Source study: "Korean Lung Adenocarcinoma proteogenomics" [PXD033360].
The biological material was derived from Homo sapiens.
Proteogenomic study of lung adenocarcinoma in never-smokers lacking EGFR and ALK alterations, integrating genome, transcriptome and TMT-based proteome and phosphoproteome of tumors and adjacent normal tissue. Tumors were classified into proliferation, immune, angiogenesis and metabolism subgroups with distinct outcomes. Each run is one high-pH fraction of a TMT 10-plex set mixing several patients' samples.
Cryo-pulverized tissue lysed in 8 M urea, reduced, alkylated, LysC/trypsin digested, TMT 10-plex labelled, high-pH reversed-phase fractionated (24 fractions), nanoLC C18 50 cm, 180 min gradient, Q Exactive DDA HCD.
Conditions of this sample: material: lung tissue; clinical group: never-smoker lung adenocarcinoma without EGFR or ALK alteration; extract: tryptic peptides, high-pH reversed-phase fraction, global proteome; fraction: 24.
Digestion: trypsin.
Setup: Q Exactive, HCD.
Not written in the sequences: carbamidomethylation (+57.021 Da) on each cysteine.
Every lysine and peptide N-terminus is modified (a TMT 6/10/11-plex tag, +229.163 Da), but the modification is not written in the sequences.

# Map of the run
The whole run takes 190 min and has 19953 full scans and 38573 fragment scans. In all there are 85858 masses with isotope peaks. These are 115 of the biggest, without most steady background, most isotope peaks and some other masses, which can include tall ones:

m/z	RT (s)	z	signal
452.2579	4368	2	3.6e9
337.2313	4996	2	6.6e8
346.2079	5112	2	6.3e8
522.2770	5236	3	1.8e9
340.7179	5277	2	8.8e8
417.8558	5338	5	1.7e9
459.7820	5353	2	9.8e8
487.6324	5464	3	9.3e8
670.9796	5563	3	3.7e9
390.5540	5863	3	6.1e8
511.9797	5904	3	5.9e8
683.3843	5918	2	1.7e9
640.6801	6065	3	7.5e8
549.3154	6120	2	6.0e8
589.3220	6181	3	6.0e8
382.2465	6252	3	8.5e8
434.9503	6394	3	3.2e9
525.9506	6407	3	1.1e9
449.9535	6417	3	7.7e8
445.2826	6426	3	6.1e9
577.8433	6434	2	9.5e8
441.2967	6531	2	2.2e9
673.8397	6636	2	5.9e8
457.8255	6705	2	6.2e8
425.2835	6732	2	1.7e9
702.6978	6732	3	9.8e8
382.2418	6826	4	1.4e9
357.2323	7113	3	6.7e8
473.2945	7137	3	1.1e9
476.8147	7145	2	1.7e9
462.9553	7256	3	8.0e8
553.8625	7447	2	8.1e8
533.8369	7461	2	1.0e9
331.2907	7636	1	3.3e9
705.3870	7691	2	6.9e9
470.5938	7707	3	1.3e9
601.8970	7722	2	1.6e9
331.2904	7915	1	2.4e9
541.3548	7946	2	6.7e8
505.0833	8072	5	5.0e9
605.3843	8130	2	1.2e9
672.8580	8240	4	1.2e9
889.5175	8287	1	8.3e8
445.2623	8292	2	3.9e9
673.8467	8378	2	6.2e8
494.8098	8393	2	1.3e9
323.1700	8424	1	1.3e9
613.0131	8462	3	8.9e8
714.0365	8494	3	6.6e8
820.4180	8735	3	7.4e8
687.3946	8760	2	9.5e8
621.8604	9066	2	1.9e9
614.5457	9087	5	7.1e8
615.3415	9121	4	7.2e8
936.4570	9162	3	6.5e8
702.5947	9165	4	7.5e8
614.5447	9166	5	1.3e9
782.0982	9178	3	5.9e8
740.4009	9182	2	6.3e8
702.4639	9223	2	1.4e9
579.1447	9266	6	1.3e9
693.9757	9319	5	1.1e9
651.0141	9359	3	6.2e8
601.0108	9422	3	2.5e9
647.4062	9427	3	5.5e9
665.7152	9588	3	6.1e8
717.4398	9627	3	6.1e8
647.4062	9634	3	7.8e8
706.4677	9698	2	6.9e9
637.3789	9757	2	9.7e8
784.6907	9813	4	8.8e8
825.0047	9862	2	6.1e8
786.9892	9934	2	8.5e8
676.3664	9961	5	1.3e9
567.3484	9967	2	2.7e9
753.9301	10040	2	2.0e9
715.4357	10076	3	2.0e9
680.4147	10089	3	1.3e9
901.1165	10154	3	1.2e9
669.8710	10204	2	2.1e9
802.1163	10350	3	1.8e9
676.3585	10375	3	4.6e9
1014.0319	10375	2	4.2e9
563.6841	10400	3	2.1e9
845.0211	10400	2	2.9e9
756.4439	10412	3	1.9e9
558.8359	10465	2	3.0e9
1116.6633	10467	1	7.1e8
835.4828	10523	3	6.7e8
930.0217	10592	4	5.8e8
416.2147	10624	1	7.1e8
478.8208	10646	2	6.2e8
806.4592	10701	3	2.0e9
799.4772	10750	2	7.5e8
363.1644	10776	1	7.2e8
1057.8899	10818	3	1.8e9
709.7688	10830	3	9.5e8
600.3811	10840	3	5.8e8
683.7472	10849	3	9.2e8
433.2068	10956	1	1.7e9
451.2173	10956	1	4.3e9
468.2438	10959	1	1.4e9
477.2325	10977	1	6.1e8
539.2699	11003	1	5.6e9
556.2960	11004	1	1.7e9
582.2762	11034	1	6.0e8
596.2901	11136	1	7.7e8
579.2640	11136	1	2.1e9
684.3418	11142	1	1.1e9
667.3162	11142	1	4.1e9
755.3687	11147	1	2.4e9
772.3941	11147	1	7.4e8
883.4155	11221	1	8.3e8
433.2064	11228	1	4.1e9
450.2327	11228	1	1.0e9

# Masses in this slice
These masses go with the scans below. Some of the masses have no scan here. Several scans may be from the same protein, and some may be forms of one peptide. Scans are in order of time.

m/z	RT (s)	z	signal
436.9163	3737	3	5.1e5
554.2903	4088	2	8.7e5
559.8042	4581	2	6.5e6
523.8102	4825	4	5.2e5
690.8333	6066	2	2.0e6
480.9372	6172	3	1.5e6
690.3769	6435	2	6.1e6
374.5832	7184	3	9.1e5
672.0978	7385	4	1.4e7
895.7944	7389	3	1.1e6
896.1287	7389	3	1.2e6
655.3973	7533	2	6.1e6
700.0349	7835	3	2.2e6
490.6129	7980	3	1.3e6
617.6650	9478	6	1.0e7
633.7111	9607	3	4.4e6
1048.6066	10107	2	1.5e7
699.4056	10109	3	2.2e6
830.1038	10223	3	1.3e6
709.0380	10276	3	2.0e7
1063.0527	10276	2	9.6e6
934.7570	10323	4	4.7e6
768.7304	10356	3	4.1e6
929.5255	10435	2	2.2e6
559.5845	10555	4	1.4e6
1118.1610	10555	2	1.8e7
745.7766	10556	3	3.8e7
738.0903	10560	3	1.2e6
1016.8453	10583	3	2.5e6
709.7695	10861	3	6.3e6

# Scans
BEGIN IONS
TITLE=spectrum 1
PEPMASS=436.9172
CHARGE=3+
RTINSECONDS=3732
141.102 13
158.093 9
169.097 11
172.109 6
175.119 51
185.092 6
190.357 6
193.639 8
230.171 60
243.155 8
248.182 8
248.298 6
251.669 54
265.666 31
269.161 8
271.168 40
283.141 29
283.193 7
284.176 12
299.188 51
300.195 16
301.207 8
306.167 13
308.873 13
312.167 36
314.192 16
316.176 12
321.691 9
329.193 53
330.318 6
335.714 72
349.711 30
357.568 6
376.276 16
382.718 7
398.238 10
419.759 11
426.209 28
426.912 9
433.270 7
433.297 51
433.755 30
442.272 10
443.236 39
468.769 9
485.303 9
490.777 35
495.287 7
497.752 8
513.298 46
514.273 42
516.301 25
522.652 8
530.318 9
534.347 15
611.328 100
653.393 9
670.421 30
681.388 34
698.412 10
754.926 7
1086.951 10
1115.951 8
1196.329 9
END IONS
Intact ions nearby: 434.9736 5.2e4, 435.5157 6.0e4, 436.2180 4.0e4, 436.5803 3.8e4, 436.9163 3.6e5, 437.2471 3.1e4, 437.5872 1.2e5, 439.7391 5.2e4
Top candidate: RGSPAPANPGR
Match confidence: 0.99
Close rivals: none
Interpreted peaks: 141.102 [internal PA-CO], 158.093 [y1-NH3], 169.097 [internal PA], 175.119 [y1], 185.092 [internal SP], 193.639 [b1++], 230.171 [intact tag], 265.666 [b3++], 283.141 [internal PAN], 306.167 [y6++], 312.167 [y3-NH3], 314.192 [b4++], 329.193 [y3], 349.711 [b5++], 398.238 [b6++], 426.209 [y4-NH3], 433.755 [b7++], 443.236 [y4], 490.777 [b8++], 513.298 [b3-NH3], 514.273 [y5], 611.328 [y6], 670.421 [a5], 681.388 [b5-NH3], 698.412 [b5]

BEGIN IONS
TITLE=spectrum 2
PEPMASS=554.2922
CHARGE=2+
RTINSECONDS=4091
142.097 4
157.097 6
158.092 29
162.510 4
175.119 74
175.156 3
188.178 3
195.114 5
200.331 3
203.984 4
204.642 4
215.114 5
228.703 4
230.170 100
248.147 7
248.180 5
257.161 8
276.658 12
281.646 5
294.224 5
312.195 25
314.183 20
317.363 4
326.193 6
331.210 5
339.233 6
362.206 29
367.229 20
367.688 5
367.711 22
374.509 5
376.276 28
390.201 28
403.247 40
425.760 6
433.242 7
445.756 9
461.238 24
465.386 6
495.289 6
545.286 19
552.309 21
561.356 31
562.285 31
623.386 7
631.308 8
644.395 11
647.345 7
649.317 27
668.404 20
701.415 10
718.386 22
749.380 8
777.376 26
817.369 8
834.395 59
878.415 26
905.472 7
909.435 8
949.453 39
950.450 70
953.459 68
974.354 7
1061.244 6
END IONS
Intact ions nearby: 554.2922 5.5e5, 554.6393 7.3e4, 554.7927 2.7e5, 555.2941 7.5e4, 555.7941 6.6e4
Top candidate: CATSQGVR
Match confidence: 0.99
Close rivals: none
Interpreted peaks: 158.092 [y1-NH3], 175.119 [y1], 230.170 [intact tag], 257.161 [y2-NH3], 314.183 [y3-NH3], 331.210 [y3], 362.206 [a1], 390.201 [b1], 433.242 [a2], 461.238 [b2], 545.286 [precursor-H2O++], 562.285 [b3], 631.308 [b4-H2O], 647.345 [y6], 649.317 [b4], 718.386 [y7], 749.380 [a5], 777.376 [b5], 817.369 [b6-NH3], 834.395 [b6]

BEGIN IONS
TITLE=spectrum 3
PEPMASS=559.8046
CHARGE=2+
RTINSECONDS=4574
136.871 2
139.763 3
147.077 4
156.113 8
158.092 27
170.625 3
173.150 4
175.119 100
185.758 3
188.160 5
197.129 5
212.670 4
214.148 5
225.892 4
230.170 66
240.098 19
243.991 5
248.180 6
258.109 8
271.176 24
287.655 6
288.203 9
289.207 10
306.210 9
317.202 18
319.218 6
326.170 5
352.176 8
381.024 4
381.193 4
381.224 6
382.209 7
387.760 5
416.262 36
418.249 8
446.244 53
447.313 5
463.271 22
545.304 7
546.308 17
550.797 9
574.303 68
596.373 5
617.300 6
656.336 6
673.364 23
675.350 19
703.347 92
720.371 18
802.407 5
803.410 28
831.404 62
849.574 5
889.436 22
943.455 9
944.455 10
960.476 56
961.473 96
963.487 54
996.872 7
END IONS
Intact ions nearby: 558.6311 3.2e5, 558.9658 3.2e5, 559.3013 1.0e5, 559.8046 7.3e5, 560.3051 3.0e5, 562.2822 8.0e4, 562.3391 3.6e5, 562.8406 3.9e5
Top candidate: SEQEQLR
Match confidence: 0.99
Close rivals: none
Interpreted peaks: 158.092 [y1-NH3], 175.119 [y1], 230.170 [intact tag], 240.098 [internal EQ-H2O], 258.109 [internal EQ], 271.176 [y2-NH3], 288.203 [y2], 289.207 [a1], 317.202 [b1], 416.262 [y3], 418.249 [a2], 446.244 [b2], 545.304 [y4], 546.308 [a3], 550.797 [precursor-H2O++], 574.303 [b3], 656.336 [y5-NH3], 673.364 [y5], 675.350 [a4], 703.347 [b4], 802.407 [y6], 803.410 [a5], 831.404 [b5]

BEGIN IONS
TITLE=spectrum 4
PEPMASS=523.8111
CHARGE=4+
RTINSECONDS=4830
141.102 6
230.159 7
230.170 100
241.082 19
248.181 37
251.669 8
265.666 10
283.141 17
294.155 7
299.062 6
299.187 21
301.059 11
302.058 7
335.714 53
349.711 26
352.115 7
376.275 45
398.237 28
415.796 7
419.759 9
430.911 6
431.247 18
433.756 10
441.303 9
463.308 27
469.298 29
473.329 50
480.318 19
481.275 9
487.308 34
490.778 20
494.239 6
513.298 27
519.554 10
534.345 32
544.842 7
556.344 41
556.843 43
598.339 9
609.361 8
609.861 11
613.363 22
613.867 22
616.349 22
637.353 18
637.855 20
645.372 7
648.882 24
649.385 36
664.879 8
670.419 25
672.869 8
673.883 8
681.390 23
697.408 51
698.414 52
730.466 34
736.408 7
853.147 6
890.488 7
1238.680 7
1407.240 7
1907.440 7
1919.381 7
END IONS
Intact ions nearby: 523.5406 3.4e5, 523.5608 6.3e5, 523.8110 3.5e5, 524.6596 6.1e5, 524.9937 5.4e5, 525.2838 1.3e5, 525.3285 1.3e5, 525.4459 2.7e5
Top candidate: RGSPAPANPGRAPVASK picked at isotope +1
Match confidence: 0.99
Close rivals: none
Interpreted peaks: 230.170 [intact tag], 265.666 [b3++], 283.141 [internal PAN], 349.711 [b5++], 376.275 [y1], 398.237 [b6++], 430.911 [b11+++], 431.247 [b11+++ 13C], 433.756 [b7++], 463.308 [y2], 490.778 [b8++], 513.298 [b3-NH3], 534.345 [y3], 556.344 [y9++], 556.843 [y9++ 13C], 609.361 [b4-H2O], 613.363 [y10++], 613.867 [y10++ 13C], 637.353 [b11-NH3++], 637.855 [b11-NH3++ 13C], 648.882 [y11++], 649.385 [y11++ 13C], 670.419 [a5], 672.869 [b12-NH3++], 681.390 [b12++], 697.408 [y12++], 698.414 [b5], 730.466 [y5]

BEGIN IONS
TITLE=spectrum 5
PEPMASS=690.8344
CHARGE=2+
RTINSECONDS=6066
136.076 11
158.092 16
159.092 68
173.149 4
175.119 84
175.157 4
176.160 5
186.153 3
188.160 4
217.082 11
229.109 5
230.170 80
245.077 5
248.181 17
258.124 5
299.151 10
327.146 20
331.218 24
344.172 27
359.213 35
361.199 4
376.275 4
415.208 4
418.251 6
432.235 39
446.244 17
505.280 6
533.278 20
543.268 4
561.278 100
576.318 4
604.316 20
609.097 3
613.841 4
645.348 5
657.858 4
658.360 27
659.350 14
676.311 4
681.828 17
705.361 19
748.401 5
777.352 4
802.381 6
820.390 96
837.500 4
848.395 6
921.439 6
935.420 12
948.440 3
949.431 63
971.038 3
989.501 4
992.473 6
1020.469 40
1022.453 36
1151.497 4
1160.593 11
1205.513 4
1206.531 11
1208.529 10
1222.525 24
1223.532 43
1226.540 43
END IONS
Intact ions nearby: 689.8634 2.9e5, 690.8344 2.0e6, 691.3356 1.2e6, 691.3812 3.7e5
Top candidate: ESSATDEAWR
Match confidence: 0.99
Close rivals: none
Interpreted peaks: 158.092 [y1-NH3], 159.092 [immonium W], 175.119 [y1], 217.082 [internal TD], 230.170 [intact tag], 245.077 [internal DE], 258.124 [internal AW], 331.218 [a1], 344.172 [y2-NH3], 359.213 [b1], 361.199 [y2], 415.208 [y3-NH3], 418.251 [a2], 432.235 [y3], 446.244 [b2], 505.280 [a3], 533.278 [b3], 543.268 [y4-H2O], 561.278 [y4], 576.318 [a4], 604.316 [b4], 676.311 [y5], 681.828 [precursor-H2O++], 705.361 [b5], 777.352 [y6], 802.381 [b6-H2O], 820.390 [b6], 848.395 [y7], 921.439 [a7], 935.420 [y8], 949.431 [b7], 992.473 [a8], 1020.469 [b8], 1022.453 [y9]

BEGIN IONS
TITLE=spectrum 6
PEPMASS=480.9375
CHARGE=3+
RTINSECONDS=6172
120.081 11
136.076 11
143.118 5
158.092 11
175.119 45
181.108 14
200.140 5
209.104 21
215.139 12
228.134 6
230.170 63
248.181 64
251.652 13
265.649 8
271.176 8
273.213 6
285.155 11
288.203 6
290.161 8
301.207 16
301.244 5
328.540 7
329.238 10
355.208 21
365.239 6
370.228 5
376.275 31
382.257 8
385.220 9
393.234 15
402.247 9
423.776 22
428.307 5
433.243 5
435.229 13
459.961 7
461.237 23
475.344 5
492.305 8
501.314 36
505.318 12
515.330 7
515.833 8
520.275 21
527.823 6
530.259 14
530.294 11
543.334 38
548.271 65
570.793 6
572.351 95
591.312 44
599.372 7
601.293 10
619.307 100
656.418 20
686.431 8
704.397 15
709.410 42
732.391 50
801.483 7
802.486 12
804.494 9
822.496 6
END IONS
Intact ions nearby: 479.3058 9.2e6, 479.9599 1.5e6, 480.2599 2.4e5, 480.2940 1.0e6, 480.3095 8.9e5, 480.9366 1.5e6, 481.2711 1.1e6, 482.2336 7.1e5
Top candidate: ACSAIHAVNLR
Match confidence: 0.99
Close rivals: none
Interpreted peaks: 158.092 [y1-NH3], 175.119 [y1], 181.108 [internal HA-CO], 200.140 [internal NL-CO], 209.104 [internal HA], 228.134 [internal NL], 230.170 [intact tag], 271.176 [y2-NH3], 273.213 [a1], 285.155 [internal AVN], 288.203 [y2], 301.207 [b1], 355.208 [y6++], 385.220 [y3-NH3], 402.247 [y3], 433.243 [a2], 435.229 [b6++], 461.237 [b2], 501.314 [y4], 530.259 [b3-H2O], 548.271 [b3], 572.351 [y5], 591.312 [a4], 601.293 [b4-H2O], 619.307 [b4], 704.397 [a5], 709.410 [y6], 732.391 [b5], 822.496 [y7]

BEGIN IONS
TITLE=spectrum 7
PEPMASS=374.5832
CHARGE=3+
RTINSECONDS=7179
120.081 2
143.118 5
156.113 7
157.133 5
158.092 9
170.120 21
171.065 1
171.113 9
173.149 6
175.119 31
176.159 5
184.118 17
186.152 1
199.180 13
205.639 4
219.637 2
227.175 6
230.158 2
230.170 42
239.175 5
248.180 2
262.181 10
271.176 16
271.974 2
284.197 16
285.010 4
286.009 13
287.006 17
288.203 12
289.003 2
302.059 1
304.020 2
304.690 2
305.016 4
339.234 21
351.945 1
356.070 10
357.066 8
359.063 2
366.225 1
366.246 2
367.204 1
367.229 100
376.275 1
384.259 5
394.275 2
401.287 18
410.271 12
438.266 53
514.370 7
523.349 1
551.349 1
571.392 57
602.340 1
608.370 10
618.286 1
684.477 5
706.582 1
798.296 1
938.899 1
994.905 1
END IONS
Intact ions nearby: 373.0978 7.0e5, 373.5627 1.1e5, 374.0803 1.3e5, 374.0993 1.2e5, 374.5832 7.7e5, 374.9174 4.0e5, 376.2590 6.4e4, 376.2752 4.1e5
Top candidate: HAIGLLIR
Match confidence: 0.99
Close rivals: none
Interpreted peaks: 143.118 [internal IG-CO], 158.092 [y1-NH3], 171.113 [internal IG], 175.119 [y1], 184.118 [b1++], 199.180 [internal LL-CO], 219.637 [b2++], 227.175 [internal LL], 230.170 [intact tag], 271.176 [y2-NH3], 284.197 [internal IGL], 288.203 [y2], 304.690 [b4++], 339.234 [a1], 367.229 [b1], 384.259 [y3-NH3], 401.287 [y3], 410.271 [a2], 438.266 [b2], 514.370 [y4], 551.349 [b3], 571.392 [y5], 608.370 [b4], 684.477 [y6]

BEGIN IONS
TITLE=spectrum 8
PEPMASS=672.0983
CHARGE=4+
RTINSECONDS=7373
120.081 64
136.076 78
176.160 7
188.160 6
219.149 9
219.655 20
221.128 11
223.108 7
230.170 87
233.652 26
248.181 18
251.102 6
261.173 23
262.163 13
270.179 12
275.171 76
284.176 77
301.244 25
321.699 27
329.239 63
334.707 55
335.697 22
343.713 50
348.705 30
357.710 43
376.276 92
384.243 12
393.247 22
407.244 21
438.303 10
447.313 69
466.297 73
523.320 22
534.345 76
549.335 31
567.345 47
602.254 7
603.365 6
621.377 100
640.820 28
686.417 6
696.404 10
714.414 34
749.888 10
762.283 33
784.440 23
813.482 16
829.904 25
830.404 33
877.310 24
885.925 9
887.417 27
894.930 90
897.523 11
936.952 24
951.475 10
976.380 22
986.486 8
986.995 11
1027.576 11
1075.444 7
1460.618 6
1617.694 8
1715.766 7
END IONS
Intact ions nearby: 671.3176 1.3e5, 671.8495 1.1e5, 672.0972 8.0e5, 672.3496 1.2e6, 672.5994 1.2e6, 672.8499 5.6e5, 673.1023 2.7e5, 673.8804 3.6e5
Top candidate: VHTFVVDCSNREDIYSSAK
Match confidence: 0.99
Close rivals: none
Interpreted peaks: 120.081 [immonium F], 136.076 [immonium Y], 223.108 [internal YS-CO], 230.170 [intact tag], 233.652 [b2++], 251.102 [internal YS], 275.171 [b3-H2O++], 284.176 [b3++], 301.244 [a1], 329.239 [b1], 348.705 [b4-H2O++], 357.710 [b4++], 376.276 [y1], 407.244 [b5++], 438.303 [a2], 447.313 [y2], 466.297 [b2], 534.345 [y3], 549.335 [b3-H2O], 567.345 [b3], 603.365 [y4-H2O], 621.377 [y4], 686.417 [a4], 696.404 [b4-H2O], 714.414 [b4], 749.888 [y11++], 784.440 [y5], 813.482 [b5], 829.904 [y12++], 830.404 [y12++ 13C], 885.925 [b13-H2O++], 887.417 [y13++], 894.930 [b13++], 897.523 [y6], 936.952 [y14++], 951.475 [b14++], 986.486 [y15++], 986.995 [y15++ 13C], 1027.576 [b7]

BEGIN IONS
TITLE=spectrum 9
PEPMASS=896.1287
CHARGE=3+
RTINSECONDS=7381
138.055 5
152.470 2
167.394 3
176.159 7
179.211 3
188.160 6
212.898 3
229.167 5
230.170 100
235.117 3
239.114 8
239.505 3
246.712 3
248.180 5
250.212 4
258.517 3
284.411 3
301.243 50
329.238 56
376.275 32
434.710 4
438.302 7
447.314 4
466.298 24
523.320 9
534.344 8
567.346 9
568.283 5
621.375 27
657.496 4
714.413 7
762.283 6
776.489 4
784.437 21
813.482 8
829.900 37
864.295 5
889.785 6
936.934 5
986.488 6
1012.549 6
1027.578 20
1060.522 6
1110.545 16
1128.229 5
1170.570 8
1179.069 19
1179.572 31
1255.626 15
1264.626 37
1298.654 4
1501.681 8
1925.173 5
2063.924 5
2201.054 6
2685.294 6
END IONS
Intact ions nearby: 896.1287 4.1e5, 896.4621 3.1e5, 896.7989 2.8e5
Top candidate: VHTFVVDCSNREDIYSSAK picked at isotope +1
Match confidence: 0.99
Close rivals: none
Interpreted peaks: 230.170 [intact tag], 239.114 [internal HT], 301.243 [a1], 329.238 [b1], 376.275 [y1], 438.302 [a2], 447.314 [y2], 466.298 [b2], 534.344 [y3], 567.346 [b3], 621.375 [y4], 714.413 [b4], 784.437 [y5], 813.482 [b5], 829.900 [y12++], 889.785 [precursor-H2O+++], 986.488 [y15++], 1012.549 [y7], 1027.578 [b7], 1110.545 [y17++], 1170.570 [y18-NH3++], 1179.069 [y18++], 1179.572 [y18++ 13C]

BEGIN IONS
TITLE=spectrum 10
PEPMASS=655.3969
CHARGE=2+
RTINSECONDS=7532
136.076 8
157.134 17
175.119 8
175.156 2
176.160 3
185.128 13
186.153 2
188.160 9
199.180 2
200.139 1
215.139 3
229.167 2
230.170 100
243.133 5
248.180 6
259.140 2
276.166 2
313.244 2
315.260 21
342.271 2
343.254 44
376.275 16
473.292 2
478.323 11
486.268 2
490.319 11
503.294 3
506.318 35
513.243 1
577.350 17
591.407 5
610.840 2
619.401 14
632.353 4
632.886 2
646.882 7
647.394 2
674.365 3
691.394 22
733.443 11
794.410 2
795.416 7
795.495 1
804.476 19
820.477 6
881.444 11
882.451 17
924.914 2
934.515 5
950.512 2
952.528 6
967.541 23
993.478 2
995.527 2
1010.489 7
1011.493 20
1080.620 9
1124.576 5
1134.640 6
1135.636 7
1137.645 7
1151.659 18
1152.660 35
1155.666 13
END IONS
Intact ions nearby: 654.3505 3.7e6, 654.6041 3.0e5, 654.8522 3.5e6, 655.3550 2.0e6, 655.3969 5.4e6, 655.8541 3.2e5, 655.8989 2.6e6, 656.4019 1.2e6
Top candidate: LYLNSNK
Match confidence: 0.99
Close rivals: none
Interpreted peaks: 136.076 [immonium Y], 230.170 [intact tag], 315.260 [a1], 343.254 [b1], 376.275 [y1], 473.292 [y2-NH3], 478.323 [a2], 490.319 [y2], 506.318 [b2], 577.350 [y3], 591.407 [a3], 619.401 [b3], 646.882 [precursor-NH3++], 674.365 [y4-NH3], 691.394 [y4], 733.443 [b4], 804.476 [y5], 820.477 [b5], 934.515 [b6], 950.512 [y6-NH3], 967.541 [y6]

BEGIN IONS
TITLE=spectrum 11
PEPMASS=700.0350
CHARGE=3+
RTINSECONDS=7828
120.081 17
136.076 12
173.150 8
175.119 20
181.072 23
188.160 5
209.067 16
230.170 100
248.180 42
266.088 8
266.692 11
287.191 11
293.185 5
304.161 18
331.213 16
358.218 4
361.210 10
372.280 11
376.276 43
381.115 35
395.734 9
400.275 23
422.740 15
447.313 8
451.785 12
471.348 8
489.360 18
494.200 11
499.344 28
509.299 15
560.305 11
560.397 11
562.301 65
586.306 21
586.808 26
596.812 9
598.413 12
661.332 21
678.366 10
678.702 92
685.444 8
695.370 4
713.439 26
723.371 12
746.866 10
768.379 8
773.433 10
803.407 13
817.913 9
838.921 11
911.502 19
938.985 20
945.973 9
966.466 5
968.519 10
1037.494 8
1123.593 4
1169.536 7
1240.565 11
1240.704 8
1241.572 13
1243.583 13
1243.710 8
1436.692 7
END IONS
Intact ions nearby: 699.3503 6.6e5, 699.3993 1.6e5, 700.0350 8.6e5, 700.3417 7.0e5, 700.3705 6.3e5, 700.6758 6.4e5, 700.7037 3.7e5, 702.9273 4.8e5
Top candidate: GLVVDM[Oxidation]DGFEEERK
Match confidence: 0.99
Close rivals: none
Interpreted peaks: 120.081 [immonium F], 230.170 [intact tag], 266.692 [y2++], 287.191 [b1], 331.213 [y3++], 372.280 [a2], 376.276 [y1], 395.734 [y4++], 400.275 [b2], 471.348 [a3], 499.344 [b3], 562.301 [y7++], 598.413 [b4], 678.702 [precursor-CH4SO+++], 685.444 [a5], 713.439 [b5], 773.433 [y4-NH3], 911.502 [b7-CH4SO], 968.519 [b8-CH4SO], 1123.593 [y7], 1436.692 [y10-CH4SO]

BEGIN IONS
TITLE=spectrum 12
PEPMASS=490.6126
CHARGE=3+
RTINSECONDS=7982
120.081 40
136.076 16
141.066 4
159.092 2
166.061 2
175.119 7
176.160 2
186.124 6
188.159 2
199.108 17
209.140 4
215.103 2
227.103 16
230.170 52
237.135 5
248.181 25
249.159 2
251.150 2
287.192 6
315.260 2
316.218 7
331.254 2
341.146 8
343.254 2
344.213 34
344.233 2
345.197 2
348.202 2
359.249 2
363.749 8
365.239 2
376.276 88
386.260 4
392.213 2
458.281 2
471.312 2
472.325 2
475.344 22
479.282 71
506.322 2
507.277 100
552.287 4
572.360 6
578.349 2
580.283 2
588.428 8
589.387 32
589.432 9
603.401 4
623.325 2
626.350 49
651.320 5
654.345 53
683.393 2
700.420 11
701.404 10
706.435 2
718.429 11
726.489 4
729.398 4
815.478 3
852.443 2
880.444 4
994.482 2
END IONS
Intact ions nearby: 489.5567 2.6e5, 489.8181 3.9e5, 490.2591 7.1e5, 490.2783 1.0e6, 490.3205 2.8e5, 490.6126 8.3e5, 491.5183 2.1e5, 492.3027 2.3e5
Top candidate: GGYFPENVK picked at isotope +1
Match confidence: 0.99
Close rivals: none
Interpreted peaks: 120.081 [immonium F], 136.076 [immonium Y], 199.108 [internal PE-CO], 227.103 [internal PE], 230.170 [intact tag], 287.192 [b1], 316.218 [a2], 341.146 [internal PEN], 344.213 [b2], 359.249 [y1-NH3], 376.276 [y1], 475.344 [y2], 479.282 [a3], 507.277 [b3], 572.360 [y3-NH3], 589.387 [y3], 626.350 [a4], 654.345 [b4], 700.420 [y4-H2O], 701.404 [y4-NH3], 718.429 [y4], 815.478 [y5], 852.443 [a6], 880.444 [b6], 994.482 [b7]

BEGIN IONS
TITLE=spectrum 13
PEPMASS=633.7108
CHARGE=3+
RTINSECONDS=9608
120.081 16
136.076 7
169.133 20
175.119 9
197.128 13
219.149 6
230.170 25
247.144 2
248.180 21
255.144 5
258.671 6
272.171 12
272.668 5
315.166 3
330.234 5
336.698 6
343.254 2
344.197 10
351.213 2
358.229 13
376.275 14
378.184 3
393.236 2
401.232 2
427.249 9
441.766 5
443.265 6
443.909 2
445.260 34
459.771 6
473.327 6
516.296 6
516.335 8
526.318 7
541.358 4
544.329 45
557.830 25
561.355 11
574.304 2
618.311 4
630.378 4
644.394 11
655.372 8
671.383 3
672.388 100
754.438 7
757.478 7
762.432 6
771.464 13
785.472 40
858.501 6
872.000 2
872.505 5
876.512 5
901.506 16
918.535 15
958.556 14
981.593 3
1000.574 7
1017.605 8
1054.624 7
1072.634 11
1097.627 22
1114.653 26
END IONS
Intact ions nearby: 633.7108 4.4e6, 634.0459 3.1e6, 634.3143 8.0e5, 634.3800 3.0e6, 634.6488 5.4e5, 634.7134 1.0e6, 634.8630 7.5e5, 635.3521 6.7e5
Top candidate: QSVQIPVFVMIRPR
Match confidence: 0.99
Close rivals: none
Interpreted peaks: 120.081 [immonium F], 169.133 [internal PV-CO], 175.119 [y1], 197.128 [internal PV], 219.149 [internal VF-CO], 230.170 [intact tag], 247.144 [internal VF], 255.144 [y2-NH3], 272.171 [y2], 315.166 [internal SVQ], 330.234 [a1], 336.698 [y5++], 344.197 [internal PVF], 358.229 [b1], 378.184 [internal FVM], 401.232 [internal MIR], 427.249 [b2-H2O], 443.265 [internal PVFV], 445.260 [b2], 459.771 [y7++], 516.335 [a3], 526.318 [b3-H2O], 541.358 [y4], 544.329 [b3], 557.830 [y9++], 574.304 [internal PVFVM], 644.394 [a4], 672.388 [b4], 754.438 [y6-NH3], 757.478 [a5], 771.464 [y6], 785.472 [b5], 901.506 [y7-NH3], 918.535 [y7], 981.593 [b7], 1000.574 [y8-NH3], 1017.605 [y8], 1097.627 [y9-NH3], 1114.653 [y9]

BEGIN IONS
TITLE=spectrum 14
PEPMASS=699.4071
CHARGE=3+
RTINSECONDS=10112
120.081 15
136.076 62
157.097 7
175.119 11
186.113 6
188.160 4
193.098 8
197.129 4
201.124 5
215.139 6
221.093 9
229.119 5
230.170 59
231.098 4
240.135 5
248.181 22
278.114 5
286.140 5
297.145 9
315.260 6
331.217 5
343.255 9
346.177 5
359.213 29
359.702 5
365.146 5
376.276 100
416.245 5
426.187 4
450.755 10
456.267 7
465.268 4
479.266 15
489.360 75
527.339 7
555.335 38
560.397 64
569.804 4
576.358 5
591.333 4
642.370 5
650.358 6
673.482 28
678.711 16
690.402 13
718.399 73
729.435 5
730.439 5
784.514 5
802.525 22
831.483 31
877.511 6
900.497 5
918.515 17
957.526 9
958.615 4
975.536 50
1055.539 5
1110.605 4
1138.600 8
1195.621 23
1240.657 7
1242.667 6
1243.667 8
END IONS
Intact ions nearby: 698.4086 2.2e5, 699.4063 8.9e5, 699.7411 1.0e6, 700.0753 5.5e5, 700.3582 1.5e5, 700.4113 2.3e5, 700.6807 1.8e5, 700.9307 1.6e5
Top candidate: EPVYLSGYGVELAIK
Match confidence: 0.99
Close rivals: none
Interpreted peaks: 136.076 [immonium Y], 157.097 [internal GV], 193.098 [internal GY-CO], 197.129 [internal PV], 201.124 [internal LS], 221.093 [internal GY], 229.119 [internal VE], 230.170 [intact tag], 278.114 [internal GYG], 286.140 [internal GVE], 331.217 [a1], 359.213 [b1], 365.146 [internal SGYG], 376.276 [y1], 456.267 [b2], 489.360 [y2], 527.339 [a3], 555.335 [b3], 560.397 [y3], 673.482 [y4], 690.402 [a4], 718.399 [b4], 784.514 [y5-H2O], 802.525 [y5], 831.483 [b5], 900.497 [b6-H2O], 918.515 [b6], 957.526 [b7-H2O], 958.615 [y7], 975.536 [b7], 1110.605 [a8], 1138.600 [b8], 1195.621 [b9]

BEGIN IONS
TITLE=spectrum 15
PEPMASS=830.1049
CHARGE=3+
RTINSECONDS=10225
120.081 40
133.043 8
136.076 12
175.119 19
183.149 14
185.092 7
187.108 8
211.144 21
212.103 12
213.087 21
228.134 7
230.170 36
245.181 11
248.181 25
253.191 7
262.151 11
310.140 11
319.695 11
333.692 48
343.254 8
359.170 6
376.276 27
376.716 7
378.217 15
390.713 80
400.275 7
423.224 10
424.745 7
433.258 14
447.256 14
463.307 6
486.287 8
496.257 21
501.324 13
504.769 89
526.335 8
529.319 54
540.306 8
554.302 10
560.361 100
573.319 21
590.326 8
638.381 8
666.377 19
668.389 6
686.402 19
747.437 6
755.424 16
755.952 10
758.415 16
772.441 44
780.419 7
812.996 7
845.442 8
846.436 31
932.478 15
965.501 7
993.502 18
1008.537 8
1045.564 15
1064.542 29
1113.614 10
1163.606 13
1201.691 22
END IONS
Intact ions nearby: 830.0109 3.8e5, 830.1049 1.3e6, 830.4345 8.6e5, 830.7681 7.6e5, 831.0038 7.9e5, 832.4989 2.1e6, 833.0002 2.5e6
Top candidate: ANASICFAVPDPLMPDPSK
Match confidence: 0.99
Close rivals: none
Interpreted peaks: 120.081 [immonium F], 133.043 [immonium C(cam)], 230.170 [intact tag], 310.140 [internal PDP], 376.276 [y1], 423.224 [internal PDPL], 463.307 [y2], 486.287 [b3], 560.361 [y3], 573.319 [b4], 668.389 [b5-H2O], 686.402 [b5], 772.441 [y5], 846.436 [b6], 965.501 [a7], 993.502 [b7], 1064.542 [b8], 1113.614 [y8], 1163.606 [b9]

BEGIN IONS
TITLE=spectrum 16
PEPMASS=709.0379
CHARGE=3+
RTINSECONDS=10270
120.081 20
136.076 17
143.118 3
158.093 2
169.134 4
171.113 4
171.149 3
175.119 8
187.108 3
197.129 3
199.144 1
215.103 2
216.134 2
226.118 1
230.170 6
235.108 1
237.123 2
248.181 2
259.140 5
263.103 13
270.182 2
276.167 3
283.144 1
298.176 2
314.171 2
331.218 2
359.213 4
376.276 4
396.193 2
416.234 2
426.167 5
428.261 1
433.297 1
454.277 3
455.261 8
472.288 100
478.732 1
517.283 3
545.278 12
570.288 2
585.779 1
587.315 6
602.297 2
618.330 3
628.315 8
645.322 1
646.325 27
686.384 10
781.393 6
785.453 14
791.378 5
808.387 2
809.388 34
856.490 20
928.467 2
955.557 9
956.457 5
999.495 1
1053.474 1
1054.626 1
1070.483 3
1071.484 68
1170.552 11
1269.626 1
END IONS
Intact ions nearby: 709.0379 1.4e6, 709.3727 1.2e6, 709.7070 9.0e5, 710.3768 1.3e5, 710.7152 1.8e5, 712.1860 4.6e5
Top candidate: EGETYFDVVAVVDPVTR
Match confidence: 0.99
Close rivals: none
Interpreted peaks: 120.081 [immonium F], 136.076 [immonium Y], 143.118 [internal VA-CO], 158.093 [y1-NH3], 169.134 [internal PV-CO], 171.113 [internal VA], 171.149 [internal VV-CO], 175.119 [y1], 187.108 [internal DV-CO], 197.129 [internal PV], 199.144 [internal VV], 215.103 [internal DV], 230.170 [intact tag], 235.108 [internal FD-CO], 259.140 [y2-NH3], 263.103 [internal FD], 270.182 [internal VVA], 276.167 [y2], 298.176 [internal PVT], 314.171 [internal DVV], 331.218 [a1], 359.213 [b1], 416.234 [b2], 426.167 [internal YFD], 454.277 [y4-H2O], 455.261 [y4-NH3], 472.288 [y4], 517.283 [a3], 545.278 [b3], 570.288 [y5-NH3], 587.315 [y5], 618.330 [a4], 628.315 [b4-H2O], 646.325 [b4], 686.384 [y6], 781.393 [a5], 785.453 [y7], 791.378 [b5-H2O], 809.388 [b5], 856.490 [y8], 928.467 [a6], 955.557 [y9], 956.457 [b6], 1053.474 [b7-H2O], 1054.626 [y10], 1071.484 [b7], 1170.552 [b8], 1269.626 [b9]

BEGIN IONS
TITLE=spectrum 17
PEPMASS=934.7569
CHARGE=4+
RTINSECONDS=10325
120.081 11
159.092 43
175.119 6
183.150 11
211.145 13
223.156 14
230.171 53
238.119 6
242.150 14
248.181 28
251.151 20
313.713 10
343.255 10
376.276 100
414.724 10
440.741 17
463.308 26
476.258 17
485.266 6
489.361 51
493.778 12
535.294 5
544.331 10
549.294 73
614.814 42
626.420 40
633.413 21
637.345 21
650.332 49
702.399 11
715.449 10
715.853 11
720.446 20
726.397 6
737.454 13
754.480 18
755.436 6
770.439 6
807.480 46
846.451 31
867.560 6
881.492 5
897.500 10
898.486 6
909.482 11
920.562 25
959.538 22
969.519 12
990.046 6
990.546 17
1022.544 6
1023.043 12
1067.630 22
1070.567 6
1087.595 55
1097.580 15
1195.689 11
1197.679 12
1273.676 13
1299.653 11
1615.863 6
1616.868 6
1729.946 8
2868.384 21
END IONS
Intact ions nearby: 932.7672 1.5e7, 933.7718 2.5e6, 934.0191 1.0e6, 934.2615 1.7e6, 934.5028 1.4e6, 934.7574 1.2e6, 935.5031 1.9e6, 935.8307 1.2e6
Top candidate: LSNTGSGLQWLTGALHLCSPLTSQDIQHLK picked at isotope +2
Match confidence: 0.98
Close rivals: none
Interpreted peaks: 159.092 [immonium W], 230.171 [intact tag], 242.150 [internal GAL], 313.713 [y3++], 343.255 [b1], 376.276 [y1], 489.361 [y2], 544.331 [b3], 626.420 [y3], 702.399 [b5], 737.454 [y4-NH3], 754.480 [y4], 846.451 [b7], 867.560 [y5], 959.538 [b8], 990.046 [b17++], 990.546 [b17++ 13C], 1070.567 [b9-NH3], 1087.595 [b9], 1197.679 [y8], 1273.676 [b10], 1615.863 [b14], 1616.868 [b14 13C]

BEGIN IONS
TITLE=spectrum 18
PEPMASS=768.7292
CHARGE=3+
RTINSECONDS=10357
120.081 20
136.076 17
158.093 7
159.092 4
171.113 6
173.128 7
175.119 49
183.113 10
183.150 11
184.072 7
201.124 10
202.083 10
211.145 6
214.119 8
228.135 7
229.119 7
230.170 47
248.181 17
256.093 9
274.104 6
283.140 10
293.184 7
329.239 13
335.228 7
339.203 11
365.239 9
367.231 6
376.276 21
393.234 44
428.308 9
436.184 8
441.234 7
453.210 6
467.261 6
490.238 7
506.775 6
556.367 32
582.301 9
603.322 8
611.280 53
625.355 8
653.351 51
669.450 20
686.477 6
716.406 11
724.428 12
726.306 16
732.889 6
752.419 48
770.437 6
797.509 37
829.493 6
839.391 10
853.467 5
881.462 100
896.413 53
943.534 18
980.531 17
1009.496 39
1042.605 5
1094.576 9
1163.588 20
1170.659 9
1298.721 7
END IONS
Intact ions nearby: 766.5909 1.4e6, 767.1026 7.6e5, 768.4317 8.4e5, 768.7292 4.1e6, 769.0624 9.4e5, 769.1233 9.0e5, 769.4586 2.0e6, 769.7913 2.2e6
Top candidate: YPYVEVNSILGIDSAYDR picked at isotope +1
Match confidence: 0.99
Close rivals: none
Interpreted peaks: 136.076 [immonium Y], 158.093 [y1-NH3], 171.113 [internal LG], 173.128 [internal SI-CO], 175.119 [y1], 183.113 [internal SI-H2O], 184.072 [internal NS-H2O], 201.124 [internal SI], 202.083 [internal NS], 214.119 [internal VN], 229.119 [internal VE], 230.170 [intact tag], 256.093 [internal DSA-H2O], 274.104 [internal DSA], 365.239 [a1], 393.234 [b1], 436.184 [y3-NH3], 453.210 [y3], 611.280 [y5], 625.355 [a3], 653.351 [b3], 724.428 [a4], 726.306 [y6], 752.419 [b4], 839.391 [y7], 853.467 [a5], 881.462 [b5], 896.413 [y8], 980.531 [b6], 1009.496 [y9], 1094.576 [b7], 1163.588 [b8-H2O]

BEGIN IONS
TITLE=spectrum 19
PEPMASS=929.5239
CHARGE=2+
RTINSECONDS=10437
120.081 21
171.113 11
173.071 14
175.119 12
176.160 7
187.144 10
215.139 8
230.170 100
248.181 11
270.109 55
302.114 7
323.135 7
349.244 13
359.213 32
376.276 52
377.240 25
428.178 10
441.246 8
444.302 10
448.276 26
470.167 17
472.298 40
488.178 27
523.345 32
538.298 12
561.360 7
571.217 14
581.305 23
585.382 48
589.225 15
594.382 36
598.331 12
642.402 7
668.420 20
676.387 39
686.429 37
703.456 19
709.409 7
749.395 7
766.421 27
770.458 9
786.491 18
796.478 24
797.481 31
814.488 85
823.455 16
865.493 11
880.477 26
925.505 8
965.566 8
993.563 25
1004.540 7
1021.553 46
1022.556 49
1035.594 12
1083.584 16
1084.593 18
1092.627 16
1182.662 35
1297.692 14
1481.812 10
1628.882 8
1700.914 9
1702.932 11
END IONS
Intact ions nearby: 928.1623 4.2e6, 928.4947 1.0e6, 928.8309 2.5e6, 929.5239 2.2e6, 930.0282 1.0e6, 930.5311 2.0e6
Top candidate: FALDFGLVPAPPAGTR
Match confidence: 0.99
Close rivals: none
Interpreted peaks: 120.081 [immonium F], 175.119 [y1], 230.170 [intact tag], 349.244 [a1], 377.240 [b1], 448.276 [b2], 561.360 [b3], 581.305 [y6-NH3], 598.331 [y6], 676.387 [b4], 749.395 [y8-NH3], 766.421 [y8], 823.455 [b5], 865.493 [y9], 880.477 [b6], 965.566 [a7], 993.563 [b7], 1035.594 [y11], 1092.627 [b8], 1182.662 [y12], 1297.692 [y13], 1481.812 [y15]

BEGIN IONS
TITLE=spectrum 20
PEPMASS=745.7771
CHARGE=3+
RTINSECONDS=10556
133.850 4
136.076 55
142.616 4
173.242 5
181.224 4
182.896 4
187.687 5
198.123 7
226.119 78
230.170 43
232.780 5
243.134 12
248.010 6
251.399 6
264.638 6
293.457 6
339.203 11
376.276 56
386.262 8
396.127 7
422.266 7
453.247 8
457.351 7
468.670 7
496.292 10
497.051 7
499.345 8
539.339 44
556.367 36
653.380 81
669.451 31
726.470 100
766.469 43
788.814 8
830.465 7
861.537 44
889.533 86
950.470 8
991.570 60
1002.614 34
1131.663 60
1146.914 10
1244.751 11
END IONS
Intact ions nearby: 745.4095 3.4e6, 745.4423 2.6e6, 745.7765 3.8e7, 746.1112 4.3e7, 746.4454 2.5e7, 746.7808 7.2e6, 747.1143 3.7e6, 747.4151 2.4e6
Top candidate: VGLGLGYLELPQINYK
Match confidence: 0.99
Close rivals: none
Interpreted peaks: 136.076 [immonium Y], 198.123 [internal PQ-CO], 226.119 [internal PQ], 230.170 [intact tag], 243.134 [internal LE], 339.203 [internal LPQ], 376.276 [y1], 386.262 [b2], 453.247 [internal PQIN], 496.292 [y6++], 499.345 [b3], 539.339 [y2], 556.367 [b4], 653.380 [y3], 669.451 [b5], 726.470 [b6], 766.469 [y4], 861.537 [a7], 889.533 [b7], 991.570 [y6], 1002.614 [b8], 1131.663 [b9], 1244.751 [b10]

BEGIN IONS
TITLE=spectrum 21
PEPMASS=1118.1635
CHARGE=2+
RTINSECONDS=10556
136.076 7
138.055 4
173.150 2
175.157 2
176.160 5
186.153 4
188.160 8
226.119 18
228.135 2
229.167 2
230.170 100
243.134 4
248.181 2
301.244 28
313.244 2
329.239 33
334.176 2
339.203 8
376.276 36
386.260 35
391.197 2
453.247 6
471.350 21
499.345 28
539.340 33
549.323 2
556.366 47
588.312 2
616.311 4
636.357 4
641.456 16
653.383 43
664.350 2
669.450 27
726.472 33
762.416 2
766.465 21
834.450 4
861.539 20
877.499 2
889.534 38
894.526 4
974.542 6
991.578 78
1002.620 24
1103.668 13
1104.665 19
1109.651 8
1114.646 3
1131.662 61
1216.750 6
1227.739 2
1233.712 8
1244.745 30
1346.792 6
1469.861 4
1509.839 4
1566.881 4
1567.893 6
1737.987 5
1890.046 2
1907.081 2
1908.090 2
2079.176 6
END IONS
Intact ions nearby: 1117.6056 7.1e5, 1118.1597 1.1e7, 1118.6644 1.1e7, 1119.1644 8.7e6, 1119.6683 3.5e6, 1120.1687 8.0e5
The same neutral mass as scan 20, in a different charge state and at about the same time. Shared peaks include that scan's b8, b9, b10, y1, y2, y3, y4 and y6.
Top candidate: VGLGLGYLELPQINYK
Match confidence: 0.99
Close rivals: none
Interpreted peaks: 136.076 [immonium Y], 226.119 [internal PQ], 228.135 [internal IN], 230.170 [intact tag], 243.134 [internal LE], 301.244 [a1], 329.239 [b1], 334.176 [internal LGY], 339.203 [internal LPQ], 376.276 [y1], 386.260 [b2], 391.197 [internal INY], 453.247 [internal PQIN], 471.350 [a3], 499.345 [b3], 539.340 [y2], 556.366 [b4], 616.311 [internal PQINY], 636.357 [y3-NH3], 641.456 [a5], 653.383 [y3], 669.450 [b5], 726.472 [b6], 766.465 [y4], 861.539 [a7], 877.499 [y5-NH3], 889.534 [b7], 894.526 [y5], 991.578 [y6], 1002.620 [b8], 1103.668 [a9], 1104.665 [y7], 1109.651 [precursor-NH3++], 1131.662 [b9], 1216.750 [a10], 1233.712 [y8], 1244.745 [b10], 1346.792 [y9], 1469.861 [b12], 1566.881 [y11], 1567.893 [y11 13C], 1890.046 [y15-NH3], 1907.081 [y15], 1908.090 [y15 13C]

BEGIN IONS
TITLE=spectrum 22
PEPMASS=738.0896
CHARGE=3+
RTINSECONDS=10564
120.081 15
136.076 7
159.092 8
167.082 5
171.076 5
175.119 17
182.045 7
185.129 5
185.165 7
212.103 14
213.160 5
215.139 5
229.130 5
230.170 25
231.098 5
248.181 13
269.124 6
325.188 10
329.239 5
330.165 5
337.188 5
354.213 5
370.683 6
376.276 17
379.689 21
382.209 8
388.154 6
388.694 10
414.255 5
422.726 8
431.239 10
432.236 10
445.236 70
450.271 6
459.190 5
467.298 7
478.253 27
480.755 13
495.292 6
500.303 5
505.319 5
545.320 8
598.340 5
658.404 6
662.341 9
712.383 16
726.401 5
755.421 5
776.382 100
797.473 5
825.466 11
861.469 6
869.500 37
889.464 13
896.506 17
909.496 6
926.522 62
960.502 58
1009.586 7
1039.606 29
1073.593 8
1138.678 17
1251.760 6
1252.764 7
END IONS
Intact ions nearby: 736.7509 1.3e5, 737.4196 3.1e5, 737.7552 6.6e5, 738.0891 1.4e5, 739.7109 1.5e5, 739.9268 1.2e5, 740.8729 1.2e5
Top candidate: M[Oxidation]TPSNIAIVLGPNLLWAR picked at isotope +1
Match confidence: 0.99
Close rivals: none
Interpreted peaks: 159.092 [immonium W], 175.119 [y1], 185.129 [internal IA], 185.165 [internal IV-CO], 212.103 [internal PN], 213.160 [internal IV], 229.130 [y2-NH3], 230.170 [intact tag], 269.124 [internal GPN], 325.188 [internal PNL], 382.209 [internal LGPN], 414.255 [b2-CH4SO], 432.236 [y3], 478.253 [b2], 545.320 [y4], 598.340 [b4-CH4SO], 658.404 [y5], 662.341 [b4], 712.383 [b5-CH4SO], 755.421 [y6-NH3], 776.382 [b5], 825.466 [b6-CH4SO], 861.469 [a6], 869.500 [y7], 889.464 [b6], 896.506 [b7-CH4SO], 909.496 [y8-NH3], 926.522 [y8], 960.502 [b7], 1009.586 [b8-CH4SO], 1039.606 [y9], 1073.593 [b8], 1138.678 [y10], 1251.760 [y11], 1252.764 [y11 13C]

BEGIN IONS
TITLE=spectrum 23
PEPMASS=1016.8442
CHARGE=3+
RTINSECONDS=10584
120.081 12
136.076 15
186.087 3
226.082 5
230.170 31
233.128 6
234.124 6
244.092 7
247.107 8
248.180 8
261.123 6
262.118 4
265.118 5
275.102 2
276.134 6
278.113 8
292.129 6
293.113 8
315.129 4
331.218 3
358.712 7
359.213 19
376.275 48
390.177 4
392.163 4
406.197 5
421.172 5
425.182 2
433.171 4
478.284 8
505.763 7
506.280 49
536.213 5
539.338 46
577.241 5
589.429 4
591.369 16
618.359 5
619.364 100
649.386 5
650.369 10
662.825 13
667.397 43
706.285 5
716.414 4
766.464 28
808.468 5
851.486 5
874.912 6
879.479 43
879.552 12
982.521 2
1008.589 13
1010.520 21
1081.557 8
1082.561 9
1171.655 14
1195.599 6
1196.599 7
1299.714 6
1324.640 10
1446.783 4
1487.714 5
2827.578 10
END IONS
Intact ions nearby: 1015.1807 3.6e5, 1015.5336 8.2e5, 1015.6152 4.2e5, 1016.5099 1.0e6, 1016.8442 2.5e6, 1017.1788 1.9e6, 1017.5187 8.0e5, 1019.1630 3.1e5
Top candidate: EFIPYMANEYNFQYELVQYK picked at isotope +1
Match confidence: 0.90
Close rivals: EFIPYMANEYNFQ[Deamidated]YELVQYK 0.05
Either deamidation, or the instrument picked a heavier isotope.
Interpreted peaks, taking the likeliest candidate: 120.081 [immonium F], 136.076 [immonium Y], 186.087 [internal AN], 226.082 [internal NE-H2O], 230.170 [intact tag], 233.128 [internal PY-CO], 234.124 [internal NF-CO], 244.092 [internal NE], 261.123 [internal PY], 262.118 [internal NF], 265.118 [internal EY-CO], 275.102 [internal EY-H2O], 276.134 [internal FQ], 278.113 [internal YN], 292.129 [internal QY], 293.113 [internal EY], 315.129 [internal ANE], 331.218 [a1], 359.213 [b1], 376.275 [y1], 390.177 [internal NFQ], 392.163 [internal PYM], 406.197 [internal YEL], 421.172 [internal QYE], 425.182 [internal YNF], 478.284 [a2], 506.280 [b2], 539.338 [y2], 577.241 [internal PYMAN], 591.369 [a3], 619.364 [b3], 649.386 [y3-H2O], 667.397 [y3], 706.285 [internal PYMANE], 716.414 [b4], 766.464 [y4], 851.486 [a5], 879.479 [b5], 879.552 [y5], 982.521 [a6], 1008.589 [y6], 1010.520 [b6], 1081.557 [b7], 1082.561 [b7 13C], 1171.655 [y7], 1195.599 [b8], 1196.599 [b8 13C], 1299.714 [y8], 1324.640 [b9], 1446.783 [y9], 1487.714 [b10]

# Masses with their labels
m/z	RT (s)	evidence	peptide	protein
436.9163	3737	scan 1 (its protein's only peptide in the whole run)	RGSPAPANPGR	RPS6KA4 (rests on one peptide)
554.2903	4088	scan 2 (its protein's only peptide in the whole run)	CATSQGVR	MTHFSD (rests on one peptide)
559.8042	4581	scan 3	SEQEQLR	UPF1
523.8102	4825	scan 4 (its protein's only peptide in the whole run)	RGSPAPANPGRAPVASK picked at isotope +1	RPS6KA4 (rests on one peptide)
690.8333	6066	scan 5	ESSATDEAWR	NUP160
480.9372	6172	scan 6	ACSAIHAVNLR	FLII
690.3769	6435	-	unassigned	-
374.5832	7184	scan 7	HAIGLLIR	NUP160
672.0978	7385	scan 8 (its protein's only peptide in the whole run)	VHTFVVDCSNREDIYSSAK	HSD17B11 (rests on one peptide)
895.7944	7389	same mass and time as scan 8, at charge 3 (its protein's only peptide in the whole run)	VHTFVVDCSNREDIYSSAK	HSD17B11 (rests on one peptide)
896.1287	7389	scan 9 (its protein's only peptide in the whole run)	VHTFVVDCSNREDIYSSAK picked at isotope +1	HSD17B11 (rests on one peptide)
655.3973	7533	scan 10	LYLNSNK	FLII
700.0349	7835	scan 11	GLVVDM[Oxidation]DGFEEERK	AARS1
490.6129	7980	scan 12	GGYFPENVK picked at isotope +1	FLII
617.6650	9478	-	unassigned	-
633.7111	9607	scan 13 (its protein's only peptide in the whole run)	QSVQIPVFVMIRPR	CUTC (rests on one peptide)
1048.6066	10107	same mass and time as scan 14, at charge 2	EPVYLSGYGVELAIK	UGGT1
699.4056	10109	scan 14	EPVYLSGYGVELAIK	UGGT1
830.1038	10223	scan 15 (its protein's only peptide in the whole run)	ANASICFAVPDPLMPDPSK	PRKRA (rests on one peptide)
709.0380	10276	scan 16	EGETYFDVVAVVDPVTR	UGGT1
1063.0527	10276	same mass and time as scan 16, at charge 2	EGETYFDVVAVVDPVTR	UGGT1
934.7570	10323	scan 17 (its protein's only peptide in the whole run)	LSNTGSGLQWLTGALHLCSPLTSQDIQHLK picked at isotope +2	PRCP (rests on one peptide)
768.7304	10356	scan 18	YPYVEVNSILGIDSAYDR picked at isotope +1	UGGT1
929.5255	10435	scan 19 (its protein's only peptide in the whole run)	FALDFGLVPAPPAGTR	L3HYPDH (rests on one peptide)
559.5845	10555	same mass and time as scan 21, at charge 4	VGLGLGYLELPQINYK	FLII
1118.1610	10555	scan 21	VGLGLGYLELPQINYK	FLII
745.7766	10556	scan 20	VGLGLGYLELPQINYK	FLII
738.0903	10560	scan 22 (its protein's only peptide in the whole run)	M[Oxidation]TPSNIAIVLGPNLLWAR picked at isotope +1	ARHGAP17 (rests on one peptide)
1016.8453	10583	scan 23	EFIPYMANEYNFQYELVQYK picked at isotope +1	UGGT1
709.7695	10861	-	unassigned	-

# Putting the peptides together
- Scans 1 and 4: 2 peptides of Ribosomal protein S6 kinase alpha-4 (RPS6KA4, O75676). These scans cover residues 743-759 of its 772 residues.
- Scans 5 and 7: 2 peptides of Nuclear pore complex protein Nup160 (NUP160, Q12769). These scans cover residues 670-677 and 1281-1290 of its 1436 residues.
- Scans 6, 10, 12, 20 and 21: 4 peptides of Protein flightless-1 homolog (FLII, Q13045). These scans cover residues 22-30, 297-303, 559-569 and 731-746 of its 1269 residues.
- Scans 14, 16, 18 and 23: 4 peptides of UDP-glucose:glycoprotein glucosyltransferase 1 (UGGT1, Q9NYU2). These scans cover residues 237-251, 597-614, 982-998 and 1301-1320 of its 1555 residues.